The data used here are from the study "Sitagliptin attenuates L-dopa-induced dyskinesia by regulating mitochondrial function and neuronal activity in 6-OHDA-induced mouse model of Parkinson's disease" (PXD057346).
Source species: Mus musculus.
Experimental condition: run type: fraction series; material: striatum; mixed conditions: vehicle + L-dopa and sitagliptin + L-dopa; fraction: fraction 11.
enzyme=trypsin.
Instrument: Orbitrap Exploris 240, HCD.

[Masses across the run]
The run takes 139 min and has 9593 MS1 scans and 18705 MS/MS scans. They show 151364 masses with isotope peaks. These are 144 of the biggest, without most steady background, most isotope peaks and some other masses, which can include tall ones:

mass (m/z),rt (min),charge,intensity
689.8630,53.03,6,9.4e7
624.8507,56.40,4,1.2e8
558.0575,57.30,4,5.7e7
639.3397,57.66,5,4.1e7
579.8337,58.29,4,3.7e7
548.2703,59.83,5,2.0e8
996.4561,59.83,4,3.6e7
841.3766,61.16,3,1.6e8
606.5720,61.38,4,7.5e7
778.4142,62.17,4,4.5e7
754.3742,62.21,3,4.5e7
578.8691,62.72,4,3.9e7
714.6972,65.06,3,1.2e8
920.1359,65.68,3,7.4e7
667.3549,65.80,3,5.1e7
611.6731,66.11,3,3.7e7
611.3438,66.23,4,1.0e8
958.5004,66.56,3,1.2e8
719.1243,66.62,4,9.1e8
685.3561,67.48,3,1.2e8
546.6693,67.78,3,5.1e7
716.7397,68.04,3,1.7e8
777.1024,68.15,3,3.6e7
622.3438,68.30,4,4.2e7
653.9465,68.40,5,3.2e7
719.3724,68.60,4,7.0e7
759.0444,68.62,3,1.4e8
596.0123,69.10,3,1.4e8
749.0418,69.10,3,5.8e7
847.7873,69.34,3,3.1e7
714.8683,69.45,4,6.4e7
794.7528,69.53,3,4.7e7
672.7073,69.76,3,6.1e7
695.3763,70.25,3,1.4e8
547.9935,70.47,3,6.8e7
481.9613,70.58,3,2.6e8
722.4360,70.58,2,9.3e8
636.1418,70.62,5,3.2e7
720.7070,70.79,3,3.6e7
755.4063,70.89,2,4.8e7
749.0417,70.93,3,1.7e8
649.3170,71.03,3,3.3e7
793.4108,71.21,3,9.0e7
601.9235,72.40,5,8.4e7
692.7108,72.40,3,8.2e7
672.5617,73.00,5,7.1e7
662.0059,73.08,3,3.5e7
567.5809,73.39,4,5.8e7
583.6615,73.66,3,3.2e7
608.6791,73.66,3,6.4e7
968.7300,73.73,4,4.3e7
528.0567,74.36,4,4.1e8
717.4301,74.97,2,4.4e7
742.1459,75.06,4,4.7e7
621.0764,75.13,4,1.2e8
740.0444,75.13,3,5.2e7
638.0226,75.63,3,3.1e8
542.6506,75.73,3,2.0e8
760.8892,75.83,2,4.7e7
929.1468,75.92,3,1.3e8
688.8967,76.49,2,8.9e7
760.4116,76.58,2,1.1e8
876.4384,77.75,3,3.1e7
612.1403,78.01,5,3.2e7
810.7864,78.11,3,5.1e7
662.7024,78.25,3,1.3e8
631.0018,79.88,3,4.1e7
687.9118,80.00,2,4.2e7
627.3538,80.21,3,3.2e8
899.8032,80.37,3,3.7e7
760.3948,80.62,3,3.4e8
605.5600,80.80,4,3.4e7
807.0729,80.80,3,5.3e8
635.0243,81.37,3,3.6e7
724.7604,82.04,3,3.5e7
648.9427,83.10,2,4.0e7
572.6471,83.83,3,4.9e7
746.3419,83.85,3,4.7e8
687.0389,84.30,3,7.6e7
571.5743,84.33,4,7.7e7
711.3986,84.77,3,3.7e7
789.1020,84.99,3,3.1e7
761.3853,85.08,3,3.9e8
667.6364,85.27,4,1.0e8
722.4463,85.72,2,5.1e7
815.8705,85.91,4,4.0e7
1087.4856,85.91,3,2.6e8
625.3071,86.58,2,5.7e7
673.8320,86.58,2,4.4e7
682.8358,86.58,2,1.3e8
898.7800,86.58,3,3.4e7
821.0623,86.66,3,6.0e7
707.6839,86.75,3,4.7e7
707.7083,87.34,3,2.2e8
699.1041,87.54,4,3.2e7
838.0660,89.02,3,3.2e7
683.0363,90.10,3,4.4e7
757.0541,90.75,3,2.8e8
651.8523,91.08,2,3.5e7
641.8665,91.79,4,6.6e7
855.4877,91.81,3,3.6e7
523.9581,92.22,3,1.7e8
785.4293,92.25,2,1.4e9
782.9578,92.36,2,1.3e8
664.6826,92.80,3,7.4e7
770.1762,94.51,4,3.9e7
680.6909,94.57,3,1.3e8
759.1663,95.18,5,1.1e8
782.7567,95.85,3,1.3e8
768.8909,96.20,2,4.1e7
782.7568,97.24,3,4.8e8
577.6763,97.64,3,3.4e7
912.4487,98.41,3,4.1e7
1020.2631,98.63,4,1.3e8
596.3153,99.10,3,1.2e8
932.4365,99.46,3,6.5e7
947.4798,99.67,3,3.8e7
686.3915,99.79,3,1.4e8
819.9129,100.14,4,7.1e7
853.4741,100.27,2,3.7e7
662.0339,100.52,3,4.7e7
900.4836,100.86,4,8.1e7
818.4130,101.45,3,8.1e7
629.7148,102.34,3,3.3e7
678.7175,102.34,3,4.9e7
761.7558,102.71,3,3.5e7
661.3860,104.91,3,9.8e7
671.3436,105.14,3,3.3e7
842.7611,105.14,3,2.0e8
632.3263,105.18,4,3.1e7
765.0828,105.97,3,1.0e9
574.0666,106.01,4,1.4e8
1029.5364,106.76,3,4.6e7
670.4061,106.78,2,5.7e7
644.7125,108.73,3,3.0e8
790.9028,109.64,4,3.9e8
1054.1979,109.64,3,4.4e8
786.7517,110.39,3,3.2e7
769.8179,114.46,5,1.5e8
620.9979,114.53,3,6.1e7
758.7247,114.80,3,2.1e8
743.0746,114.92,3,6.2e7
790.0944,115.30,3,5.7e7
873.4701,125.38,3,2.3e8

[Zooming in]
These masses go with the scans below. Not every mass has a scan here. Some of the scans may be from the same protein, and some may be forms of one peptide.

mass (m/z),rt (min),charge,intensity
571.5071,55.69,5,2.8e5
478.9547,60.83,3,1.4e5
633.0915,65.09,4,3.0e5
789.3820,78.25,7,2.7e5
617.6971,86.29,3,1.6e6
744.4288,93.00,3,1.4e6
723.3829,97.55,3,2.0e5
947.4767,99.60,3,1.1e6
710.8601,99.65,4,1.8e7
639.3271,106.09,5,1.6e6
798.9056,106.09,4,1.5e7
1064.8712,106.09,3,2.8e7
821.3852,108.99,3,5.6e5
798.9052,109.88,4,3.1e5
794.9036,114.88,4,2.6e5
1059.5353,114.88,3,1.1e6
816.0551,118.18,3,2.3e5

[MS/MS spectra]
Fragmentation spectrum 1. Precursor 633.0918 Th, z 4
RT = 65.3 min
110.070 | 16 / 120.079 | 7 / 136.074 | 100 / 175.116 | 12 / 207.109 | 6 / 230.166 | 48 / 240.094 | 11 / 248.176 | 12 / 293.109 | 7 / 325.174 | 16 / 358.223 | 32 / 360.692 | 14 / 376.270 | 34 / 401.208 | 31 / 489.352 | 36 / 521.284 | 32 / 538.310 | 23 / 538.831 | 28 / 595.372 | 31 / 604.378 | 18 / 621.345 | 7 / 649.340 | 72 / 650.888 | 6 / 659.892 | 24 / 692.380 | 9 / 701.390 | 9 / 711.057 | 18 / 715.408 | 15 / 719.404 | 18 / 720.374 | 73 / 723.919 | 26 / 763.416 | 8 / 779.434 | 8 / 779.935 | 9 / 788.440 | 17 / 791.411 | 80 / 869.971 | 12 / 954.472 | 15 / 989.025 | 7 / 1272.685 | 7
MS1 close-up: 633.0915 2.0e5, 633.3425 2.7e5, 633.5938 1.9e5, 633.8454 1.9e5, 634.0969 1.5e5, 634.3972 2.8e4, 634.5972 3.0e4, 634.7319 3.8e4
Explained peaks:
mz,ion
376.270,y1 +K(+229.16)
489.352,y2 +L
604.378,y3 +D
719.404,y4 +D
538.831,y5++ +K(+229.16)
595.372,y6++ +L
659.892,y7++ +E
723.919,y8++ +Q
788.440,y9++ +E
869.971,y10++ +Y
358.223,b1 +(+229.16)-Q
521.284,b2 +Y
649.340,b3 +Q
720.374,b4 +A
791.411,b5 +A
954.472,b6 +Y
701.390,y4-H2O
650.888,y7-H2O++
715.408,y8-NH3++
779.434,y9-H2O++
779.935,y9-NH3++
621.345,a3
692.380,a4
763.416,a5
293.109,internal YE
136.074,imm. Y
230.166,cleaved tag
Proposed peptide: (+229.16)-QYQAAYEQELK(+229.16)DDLK(+229.16)
How sure: 99%

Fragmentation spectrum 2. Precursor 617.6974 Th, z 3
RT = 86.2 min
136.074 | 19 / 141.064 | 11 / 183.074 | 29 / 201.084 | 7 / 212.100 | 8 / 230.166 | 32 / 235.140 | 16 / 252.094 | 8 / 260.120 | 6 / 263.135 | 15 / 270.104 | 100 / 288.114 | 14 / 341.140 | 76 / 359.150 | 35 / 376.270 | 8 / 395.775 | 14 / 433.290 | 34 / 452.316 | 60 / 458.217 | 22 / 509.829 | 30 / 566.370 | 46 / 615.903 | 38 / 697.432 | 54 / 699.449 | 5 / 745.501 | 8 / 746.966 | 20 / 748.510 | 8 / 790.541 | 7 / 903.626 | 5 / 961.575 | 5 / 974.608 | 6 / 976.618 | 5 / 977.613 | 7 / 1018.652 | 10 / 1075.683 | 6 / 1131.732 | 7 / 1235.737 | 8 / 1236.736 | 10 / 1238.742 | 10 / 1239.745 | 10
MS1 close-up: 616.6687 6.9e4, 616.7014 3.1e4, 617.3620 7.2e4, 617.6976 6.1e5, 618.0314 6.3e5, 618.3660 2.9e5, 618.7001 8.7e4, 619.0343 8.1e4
Explained peaks:
mz,ion
376.270,y1 +K(+229.16)
433.290,y2 +G
790.541,y3 +K(+229.16)
395.775,y3++
903.626,y4 +L
452.316,y4++
1018.652,y5 +D
509.829,y5++
1131.732,y6 +L
566.370,y6++
615.903,y7++ +V
697.432,y8++ +Y
746.966,y9++ +V
201.084,b2 +(+42.01)-SA
288.114,b3 +S
359.150,b4 +A
458.217,b5 +V
183.074,b2-H2O
270.104,b3-H2O
341.140,b4-H2O
260.120,a3
235.140,internal VY-CO
263.135,internal VY
699.449,internal LDLK(+229.16)
136.074,imm. Y
230.166,cleaved tag
Proposed peptide: (+42.01)-SASAVYVLDLK(+229.16)GK(+229.16)
How sure: 99%

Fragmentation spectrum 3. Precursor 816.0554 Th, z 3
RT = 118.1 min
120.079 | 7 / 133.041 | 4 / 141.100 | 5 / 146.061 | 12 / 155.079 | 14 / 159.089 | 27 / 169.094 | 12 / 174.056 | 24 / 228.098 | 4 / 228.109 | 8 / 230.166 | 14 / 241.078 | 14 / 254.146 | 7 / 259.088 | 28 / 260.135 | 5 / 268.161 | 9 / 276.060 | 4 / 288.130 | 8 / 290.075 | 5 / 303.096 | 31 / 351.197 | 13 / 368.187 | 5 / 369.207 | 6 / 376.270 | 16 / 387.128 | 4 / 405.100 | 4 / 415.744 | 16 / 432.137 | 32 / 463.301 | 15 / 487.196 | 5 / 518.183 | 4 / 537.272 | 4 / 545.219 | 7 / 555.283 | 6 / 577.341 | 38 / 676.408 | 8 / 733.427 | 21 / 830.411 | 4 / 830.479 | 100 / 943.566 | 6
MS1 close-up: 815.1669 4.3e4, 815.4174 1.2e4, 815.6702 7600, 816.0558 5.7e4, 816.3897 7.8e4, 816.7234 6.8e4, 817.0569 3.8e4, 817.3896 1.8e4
Explained peaks:
mz,ion
376.270,y1 +K(+229.16)
463.301,y2 +S
577.341,y3 +N
676.408,y4 +V
733.427,y5 +G
830.479,y6 +P
415.744,y6++
943.566,y7 +I
174.056,b1 +(+42.01)-M
303.096,b2 +E
432.137,b3 +E
545.219,b4 +L
146.061,a1
141.100,internal PA-CO
155.079,internal PG
169.094,internal PA
241.078,internal EE-H2O
254.146,internal PGV
259.088,internal EE
260.135,internal TW-CO
268.161,internal PAV
276.060,internal DC(+57.02)
288.130,internal TW
290.075,internal C(+57.02)E
368.187,internal PGVN
369.207,internal PAVT
387.128,internal C(+57.02)EP
405.100,internal DC(+57.02)E
487.196,internal EELD
518.183,internal ELDC(+57.02)
555.283,internal PAVTW
133.041,imm. C(cam)
159.089,imm. W
230.166,cleaved tag
Proposed peptide: (+42.01)-MEELDC(+57.02)EPAVTWIPGVNSK(+229.16)
How sure: 99%

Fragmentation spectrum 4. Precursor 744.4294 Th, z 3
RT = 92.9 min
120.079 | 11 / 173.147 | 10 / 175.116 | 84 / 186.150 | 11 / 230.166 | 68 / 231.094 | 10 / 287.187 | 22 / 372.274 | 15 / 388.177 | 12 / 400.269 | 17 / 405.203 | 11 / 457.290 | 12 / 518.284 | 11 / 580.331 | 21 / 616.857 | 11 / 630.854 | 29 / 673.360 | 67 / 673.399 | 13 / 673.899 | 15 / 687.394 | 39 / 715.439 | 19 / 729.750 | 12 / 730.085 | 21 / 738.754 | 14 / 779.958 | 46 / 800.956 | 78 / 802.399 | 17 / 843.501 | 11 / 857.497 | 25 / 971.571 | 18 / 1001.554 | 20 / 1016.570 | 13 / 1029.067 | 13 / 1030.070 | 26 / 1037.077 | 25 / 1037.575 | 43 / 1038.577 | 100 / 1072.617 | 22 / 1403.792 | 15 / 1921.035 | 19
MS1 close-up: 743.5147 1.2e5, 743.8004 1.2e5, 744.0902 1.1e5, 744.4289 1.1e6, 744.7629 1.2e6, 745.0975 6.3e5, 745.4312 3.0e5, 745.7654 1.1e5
Explained peaks:
mz,ion
175.116,y1 +R
405.203,y3 +TE
518.284,y4 +L
971.571,y8
1072.617,y9 +T
715.439,y10++ +K(+229.16)
779.958,y11++ +E
287.187,b1 +(+229.16)-G
400.269,b2 +L
457.290,b3 +G
673.360,b5 +TD
802.399,b6 +E
580.331,b7++ +K(+229.16)
630.854,b8++ +T
687.394,b9++ +L
800.956,b11++ +IN
857.497,b12++ +I
388.177,y3-NH3
372.274,a2
738.754,prec-NH3+++
231.094,internal TE
230.166,cleaved tag
Proposed peptide: (+229.16)-GLGTDEK(+229.16)TLINILTER
How sure: 99%

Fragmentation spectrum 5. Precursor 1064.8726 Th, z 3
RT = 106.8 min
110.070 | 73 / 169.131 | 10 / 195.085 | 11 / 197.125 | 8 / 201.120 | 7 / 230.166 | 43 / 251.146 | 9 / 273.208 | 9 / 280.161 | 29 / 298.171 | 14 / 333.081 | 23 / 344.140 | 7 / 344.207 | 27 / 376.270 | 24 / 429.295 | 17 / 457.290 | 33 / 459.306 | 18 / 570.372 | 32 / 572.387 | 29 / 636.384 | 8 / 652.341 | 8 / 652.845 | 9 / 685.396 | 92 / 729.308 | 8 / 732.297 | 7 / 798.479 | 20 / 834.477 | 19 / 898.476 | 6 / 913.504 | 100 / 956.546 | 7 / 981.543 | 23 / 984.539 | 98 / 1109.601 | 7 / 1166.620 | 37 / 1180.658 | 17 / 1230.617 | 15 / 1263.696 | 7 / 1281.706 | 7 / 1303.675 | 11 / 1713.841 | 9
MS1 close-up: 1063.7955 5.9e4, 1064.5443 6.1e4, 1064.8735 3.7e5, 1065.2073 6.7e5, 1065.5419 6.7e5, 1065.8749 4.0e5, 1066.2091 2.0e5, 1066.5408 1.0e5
Explained peaks:
mz,ion
376.270,y1 +K(+229.16)
636.384,y3 +LM(+15.99)
898.476,y5 +FD
1230.617,y8 +GQF
344.207,b1 +(+229.16)-N
457.290,b2 +L
570.372,b3 +L
685.396,b4 +D
798.479,b5 +I
913.504,b6 +D
984.539,b7 +A
1180.658,b9 +PV
1281.706,b10 +T
459.306,y2-CH4SO
572.387,y3-CH4SO
834.477,y5-CH4SO
981.543,y6-CH4SO
1109.601,y7-CH4SO
1166.620,y8-CH4SO
1303.675,y9-CH4SO
1263.696,b10-H2O
429.295,a2
956.546,a7
169.131,internal PV-CO
195.085,internal HG
197.125,internal PV
201.120,internal VT
251.146,internal IH
280.161,internal PVT-H2O
298.171,internal PVT
333.081,internal C(+57.02)GD
344.140,internal DID
110.070,imm. H
230.166,cleaved tag
Proposed peptide: (+229.16)-NLLDIDAPVTVC(+57.02)GDIHGQFFDLM(+15.99)K(+229.16)
How sure: 99%

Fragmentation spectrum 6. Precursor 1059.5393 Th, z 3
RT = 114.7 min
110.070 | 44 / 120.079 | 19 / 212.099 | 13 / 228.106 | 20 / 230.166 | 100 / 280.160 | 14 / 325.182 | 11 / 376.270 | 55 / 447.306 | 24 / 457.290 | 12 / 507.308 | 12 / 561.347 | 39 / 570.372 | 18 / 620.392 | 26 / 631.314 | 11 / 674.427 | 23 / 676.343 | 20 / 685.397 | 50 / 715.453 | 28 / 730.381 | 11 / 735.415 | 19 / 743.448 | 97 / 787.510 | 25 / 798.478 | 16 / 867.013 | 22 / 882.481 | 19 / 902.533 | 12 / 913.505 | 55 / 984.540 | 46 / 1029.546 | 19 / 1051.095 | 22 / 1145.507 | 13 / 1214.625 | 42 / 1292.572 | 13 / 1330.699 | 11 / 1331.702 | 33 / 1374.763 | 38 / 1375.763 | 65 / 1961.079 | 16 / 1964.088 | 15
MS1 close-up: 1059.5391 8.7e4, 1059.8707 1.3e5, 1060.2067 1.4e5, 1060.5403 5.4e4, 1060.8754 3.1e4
Compared with scan 5, this peptide measures about 16.00 Da lighter. The peaks in common include scan 5's b2, b3, b4, b5, b6, b7 and y1. Shifted by that mass: scan 5's y3 to 620.392, y5 to 882.481, y8 to 1214.625.
Explained peaks:
mz,ion
376.270,y1 +K(+229.16)
507.308,y2 +M
620.392,y3 +L
735.415,y4 +D
882.481,y5 +F
1029.546,y6 +F
1214.625,y8 +GQ
676.343,y9++ +H
457.290,b2 +(+229.16)-NL
570.372,b3 +L
685.397,b4 +D
798.478,b5 +I
913.505,b6 +D
984.540,b7 +A
110.070,imm. H
120.079,imm. F
230.166,cleaved tag
Proposed peptide: (+229.16)-NLLDIDAPVTVC(+57.02)GDIHGQFFDLMK(+229.16)
How sure: 99%

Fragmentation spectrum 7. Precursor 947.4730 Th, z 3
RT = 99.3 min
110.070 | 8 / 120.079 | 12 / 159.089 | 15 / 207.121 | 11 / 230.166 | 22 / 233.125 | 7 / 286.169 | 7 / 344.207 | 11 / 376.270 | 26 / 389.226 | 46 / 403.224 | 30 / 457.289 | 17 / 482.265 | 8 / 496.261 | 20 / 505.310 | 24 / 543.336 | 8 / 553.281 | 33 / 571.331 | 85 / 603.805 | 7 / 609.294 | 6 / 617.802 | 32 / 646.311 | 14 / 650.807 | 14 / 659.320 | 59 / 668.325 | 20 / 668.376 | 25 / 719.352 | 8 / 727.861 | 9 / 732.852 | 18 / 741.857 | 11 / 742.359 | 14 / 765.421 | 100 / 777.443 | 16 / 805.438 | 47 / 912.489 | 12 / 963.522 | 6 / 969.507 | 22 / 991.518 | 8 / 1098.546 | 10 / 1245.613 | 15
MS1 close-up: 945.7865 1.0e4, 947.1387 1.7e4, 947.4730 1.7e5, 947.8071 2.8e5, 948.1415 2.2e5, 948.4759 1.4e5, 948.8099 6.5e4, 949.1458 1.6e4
Explained peaks:
mz,ion
376.270,y1 +K(+229.16)
505.310,y2 +E
668.376,y3 +Y
765.421,y4 +P
912.489,y5 +F
969.507,y6 +G
1098.546,y7 +E
1245.613,y8 +F
344.207,b1 +(+229.16)-N
457.289,b2 +L
571.331,b3 +N
805.438,b5 +PH
403.224,b5++
991.518,b6 +W
496.261,b6++
553.281,b7++ +N
617.802,b8++ +E
668.325,b9++ +T
741.857,b10++ +F
609.294,b8-NH3++
659.320,b9-H2O++
732.852,b10-H2O++
543.336,a3
777.443,a5
963.522,a6
110.070,imm. H
120.079,imm. F
159.089,imm. W
230.166,cleaved tag
742.359,b10++ 13C
Proposed peptide: (+229.16)-NLNPHWNETFLFEGFPYEK(+229.16)
How sure: 99%

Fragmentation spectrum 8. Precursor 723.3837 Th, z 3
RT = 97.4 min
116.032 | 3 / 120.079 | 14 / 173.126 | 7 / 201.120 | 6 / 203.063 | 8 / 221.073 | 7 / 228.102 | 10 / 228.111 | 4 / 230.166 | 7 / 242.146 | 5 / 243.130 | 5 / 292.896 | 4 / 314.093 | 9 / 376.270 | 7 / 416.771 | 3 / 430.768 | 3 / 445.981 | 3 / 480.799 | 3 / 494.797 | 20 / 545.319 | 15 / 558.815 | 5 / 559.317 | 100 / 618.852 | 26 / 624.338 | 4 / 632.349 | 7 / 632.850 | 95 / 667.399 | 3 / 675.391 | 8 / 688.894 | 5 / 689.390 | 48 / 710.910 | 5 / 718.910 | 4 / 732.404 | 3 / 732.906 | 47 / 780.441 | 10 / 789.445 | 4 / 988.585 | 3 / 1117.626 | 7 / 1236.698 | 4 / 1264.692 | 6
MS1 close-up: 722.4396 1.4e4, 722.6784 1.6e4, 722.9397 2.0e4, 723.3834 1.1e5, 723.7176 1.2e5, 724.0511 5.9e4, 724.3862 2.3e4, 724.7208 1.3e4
Explained peaks:
mz,ion
221.073,y2 +DS
430.768,b3++ +(+229.16)-K(+229.16)C(+57.02)I
988.585,b4 +Q
494.797,b4++
1117.626,b5 +E
559.317,b5++
1264.692,b6 +F
632.850,b6++
689.390,b7++ +I
732.906,b8++ +S
789.445,b9++ +L
203.063,y2-H2O
624.338,b6-NH3++
780.441,b9-H2O++
1236.698,a6
173.126,internal IS-CO
201.120,internal IS
242.146,internal IQ
243.130,internal LE
120.079,imm. F
230.166,cleaved tag
Proposed peptide: (+229.16)-K(+229.16)C(+57.02)IQEFISLQLEDS
How sure: 99%

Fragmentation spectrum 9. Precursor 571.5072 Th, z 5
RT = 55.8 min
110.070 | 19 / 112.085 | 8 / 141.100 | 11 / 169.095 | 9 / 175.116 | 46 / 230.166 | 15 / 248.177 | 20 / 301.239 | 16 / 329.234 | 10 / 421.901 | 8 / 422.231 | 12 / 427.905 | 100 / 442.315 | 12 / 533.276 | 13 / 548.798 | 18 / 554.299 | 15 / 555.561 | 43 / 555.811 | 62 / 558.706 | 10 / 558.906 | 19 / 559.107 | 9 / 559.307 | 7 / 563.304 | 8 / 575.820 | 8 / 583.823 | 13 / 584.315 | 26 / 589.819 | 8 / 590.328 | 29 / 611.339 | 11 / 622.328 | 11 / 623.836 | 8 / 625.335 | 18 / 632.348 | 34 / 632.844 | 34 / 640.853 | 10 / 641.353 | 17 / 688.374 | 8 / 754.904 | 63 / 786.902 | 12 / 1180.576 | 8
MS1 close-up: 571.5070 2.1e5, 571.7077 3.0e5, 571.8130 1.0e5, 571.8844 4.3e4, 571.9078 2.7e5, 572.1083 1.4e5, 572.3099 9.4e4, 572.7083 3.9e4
Explained peaks:
mz,ion
175.116,y1 +R
641.353,y11++
427.905,y11+++
329.234,b1 +(+229.16)-V
442.315,b2 +L
622.328,b9++
786.902,b12++ +TLD
548.798,y9-NH3++
583.823,y10-H2O++
584.315,y10-NH3++
632.348,y11-H2O++
632.844,y11-NH3++
555.811,b8-H2O++
301.239,a1
558.706,prec-CH4SO^5
141.100,internal PA-CO
169.095,internal PA
112.085,imm. R-NH3
230.166,cleaved tag
558.906,prec-CH4SO^5 13C
559.107,prec-CH4SO^5 13C2
559.307,prec-CH4SO^5 13C3
Proposed peptide: (+229.16)-VLM(+15.99)ATNRPDTLDPALMRPGRLDR
How sure: 60%

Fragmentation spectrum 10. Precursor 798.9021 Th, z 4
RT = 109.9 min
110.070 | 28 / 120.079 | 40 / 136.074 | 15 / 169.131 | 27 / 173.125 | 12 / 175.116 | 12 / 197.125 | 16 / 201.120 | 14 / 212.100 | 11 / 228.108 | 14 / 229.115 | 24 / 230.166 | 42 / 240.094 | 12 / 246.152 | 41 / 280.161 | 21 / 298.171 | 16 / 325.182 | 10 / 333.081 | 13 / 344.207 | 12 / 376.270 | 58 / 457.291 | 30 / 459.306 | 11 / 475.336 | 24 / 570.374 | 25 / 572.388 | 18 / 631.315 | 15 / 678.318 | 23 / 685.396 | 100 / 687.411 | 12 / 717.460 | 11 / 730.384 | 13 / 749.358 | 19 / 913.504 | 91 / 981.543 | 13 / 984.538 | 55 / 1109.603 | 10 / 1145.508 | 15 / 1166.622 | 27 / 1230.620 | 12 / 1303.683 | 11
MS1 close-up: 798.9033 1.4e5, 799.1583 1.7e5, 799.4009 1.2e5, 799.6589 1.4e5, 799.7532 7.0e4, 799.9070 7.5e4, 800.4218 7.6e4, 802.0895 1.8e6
The same neutral mass as scan 5, at another charge, but 3 min later. Shared peaks include that scan's b1, b2, b3, b4, b6, b7, y1 and y8.
Explained peaks:
mz,ion
376.270,y1 +K(+229.16)
1230.620,y8
344.207,b1 +(+229.16)-N
457.291,b2 +L
570.374,b3 +L
685.396,b4 +D
913.504,b6 +ID
984.538,b7 +A
459.306,y2-CH4SO
572.388,y3-CH4SO
687.411,y4-CH4SO
981.543,y6-CH4SO
1109.603,y7-CH4SO
1166.622,y8-CH4SO
1303.683,y9-CH4SO
169.131,internal PV-CO
173.125,internal VT-CO
197.125,internal PV
201.120,internal VT
229.115,internal LD
280.161,internal PVT-H2O
298.171,internal PVT
333.081,internal C(+57.02)GD
110.070,imm. H
120.079,imm. F
230.166,cleaved tag
Proposed peptide: (+229.16)-NLLDIDAPVTVC(+57.02)GDIHGQFFDLM(+15.99)K(+229.16)
How sure: 90%

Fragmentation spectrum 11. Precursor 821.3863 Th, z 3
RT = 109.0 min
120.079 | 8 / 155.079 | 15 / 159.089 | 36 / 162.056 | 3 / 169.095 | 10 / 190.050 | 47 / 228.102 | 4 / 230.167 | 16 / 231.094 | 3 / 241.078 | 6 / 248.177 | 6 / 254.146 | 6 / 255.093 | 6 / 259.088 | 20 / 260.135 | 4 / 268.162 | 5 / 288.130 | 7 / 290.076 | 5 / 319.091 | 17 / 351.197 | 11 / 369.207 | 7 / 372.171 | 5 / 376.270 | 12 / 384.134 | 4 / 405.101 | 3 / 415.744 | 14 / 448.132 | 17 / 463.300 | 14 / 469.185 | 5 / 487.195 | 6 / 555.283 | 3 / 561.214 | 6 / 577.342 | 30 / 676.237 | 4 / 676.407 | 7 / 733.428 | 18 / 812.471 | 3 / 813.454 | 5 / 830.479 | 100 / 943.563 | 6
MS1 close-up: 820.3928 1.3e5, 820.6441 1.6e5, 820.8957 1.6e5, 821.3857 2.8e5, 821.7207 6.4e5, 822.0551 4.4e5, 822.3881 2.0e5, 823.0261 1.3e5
Against scan 3, the neutral mass is about 15.99 Da heavier. Recurring here: scan 3's y1, y2, y3, y4, y5, y6, y6++ and y7. Moved by the same mass: that scan's b1 to 190.050, b2 to 319.091, b3 to 448.132, b4 to 561.214.
Explained peaks:
mz,ion
376.270,y1 +K(+229.16)
463.300,y2 +S
577.342,y3 +N
676.407,y4 +V
733.428,y5 +G
830.479,y6 +P
415.744,y6++
943.563,y7 +I
190.050,b1 +(+42.01)-M(+15.99)
319.091,b2 +E
448.132,b3 +E
561.214,b4 +L
676.237,b5 +D
812.471,y6-H2O
813.454,y6-NH3
255.093,b2-CH4SO
384.134,b3-CH4SO
162.056,a1
155.079,internal PG
169.095,internal PA
231.094,internal EE-CO
241.078,internal EE-H2O
254.146,internal PGV
259.088,internal EE
260.135,internal TW-CO
268.162,internal PAV
288.130,internal TW
290.076,internal C(+57.02)E
369.207,internal PAVT
372.171,internal EEL
405.101,internal DC(+57.02)E
487.195,internal EELD
555.283,internal PAVTW
159.089,imm. W
230.167,cleaved tag
Proposed peptide: (+42.01)-M(+15.99)EELDC(+57.02)EPAVTWIPGVNSK(+229.16)
How sure: 99%

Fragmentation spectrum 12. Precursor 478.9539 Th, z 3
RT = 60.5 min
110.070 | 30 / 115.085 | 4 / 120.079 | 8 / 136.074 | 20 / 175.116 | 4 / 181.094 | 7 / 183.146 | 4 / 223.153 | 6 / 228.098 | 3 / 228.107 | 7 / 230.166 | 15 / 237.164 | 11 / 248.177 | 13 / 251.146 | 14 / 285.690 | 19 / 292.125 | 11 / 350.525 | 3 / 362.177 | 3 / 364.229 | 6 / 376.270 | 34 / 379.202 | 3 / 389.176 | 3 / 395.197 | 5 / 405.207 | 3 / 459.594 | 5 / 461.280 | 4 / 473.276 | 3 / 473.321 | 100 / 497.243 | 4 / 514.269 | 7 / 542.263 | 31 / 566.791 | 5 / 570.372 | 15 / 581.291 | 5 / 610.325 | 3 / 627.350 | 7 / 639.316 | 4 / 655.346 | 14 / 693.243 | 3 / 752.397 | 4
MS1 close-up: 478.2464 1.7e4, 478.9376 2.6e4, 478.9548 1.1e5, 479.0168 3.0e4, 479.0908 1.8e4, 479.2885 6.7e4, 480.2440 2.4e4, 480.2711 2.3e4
Explained peaks:
mz,ion
376.270,y1 +K(+229.16)
473.321,y2 +P
237.164,y2++
570.372,y3 +P
285.690,y3++
292.125,b2 +YQ
405.207,b3 +I
542.263,b4 +H
655.346,b5 +I
752.397,b6 +P
514.269,a4
627.350,a5
473.276,prec-NH3+++
223.153,internal IH-CO
251.146,internal IH
364.229,internal IHI
379.202,internal QIH
461.280,internal IHIP
110.070,imm. H
136.074,imm. Y
230.166,cleaved tag
Proposed peptide: YQIHIPLPPK(+229.16)
How sure: 99%

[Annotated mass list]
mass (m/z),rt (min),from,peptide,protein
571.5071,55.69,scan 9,(+229.16)-VLM(+15.99)ATNRPDTLDPALMRPGRLDR (uncertain),"Psmc2, if the peptide is right"
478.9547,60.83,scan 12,YQIHIPLPPK(+229.16),Psmc2
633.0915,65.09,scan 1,(+229.16)-QYQAAYEQELK(+229.16)DDLK(+229.16),Anxa3
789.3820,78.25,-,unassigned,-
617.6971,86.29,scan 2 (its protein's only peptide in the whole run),(+42.01)-SASAVYVLDLK(+229.16)GK(+229.16),Ap1m1 (rests on one peptide)
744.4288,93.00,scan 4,(+229.16)-GLGTDEK(+229.16)TLINILTER,Anxa3
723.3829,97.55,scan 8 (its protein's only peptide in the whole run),(+229.16)-K(+229.16)C(+57.02)IQEFISLQLEDS,Acap2 (rests on one peptide)
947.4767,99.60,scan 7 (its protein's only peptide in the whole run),(+229.16)-NLNPHWNETFLFEGFPYEK(+229.16),Syt7 (rests on one peptide)
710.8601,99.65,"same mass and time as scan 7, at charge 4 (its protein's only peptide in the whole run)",(+229.16)-NLNPHWNETFLFEGFPYEK(+229.16),Syt7 (rests on one peptide)
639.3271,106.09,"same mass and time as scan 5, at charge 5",(+229.16)-NLLDIDAPVTVC(+57.02)GDIHGQFFDLM(+15.99)K(+229.16),Ppp3ca
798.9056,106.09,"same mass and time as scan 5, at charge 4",(+229.16)-NLLDIDAPVTVC(+57.02)GDIHGQFFDLM(+15.99)K(+229.16),Ppp3ca
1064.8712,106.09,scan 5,(+229.16)-NLLDIDAPVTVC(+57.02)GDIHGQFFDLM(+15.99)K(+229.16),Ppp3ca
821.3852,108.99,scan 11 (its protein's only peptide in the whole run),(+42.01)-M(+15.99)EELDC(+57.02)EPAVTWIPGVNSK(+229.16),Nup85 (rests on one peptide)
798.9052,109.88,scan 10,(+229.16)-NLLDIDAPVTVC(+57.02)GDIHGQFFDLM(+15.99)K(+229.16),Ppp3ca
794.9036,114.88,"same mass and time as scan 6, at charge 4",(+229.16)-NLLDIDAPVTVC(+57.02)GDIHGQFFDLMK(+229.16),Ppp3ca
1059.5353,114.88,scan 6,(+229.16)-NLLDIDAPVTVC(+57.02)GDIHGQFFDLMK(+229.16),Ppp3ca
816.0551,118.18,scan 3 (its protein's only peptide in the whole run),(+42.01)-MEELDC(+57.02)EPAVTWIPGVNSK(+229.16),Nup85 (rests on one peptide)

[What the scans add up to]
- Scans 1 and 4: 2 peptides of Annexin A3 (Anxa3, O35639). These scans cover residues 33-48 and 59-73 of its 323 residues.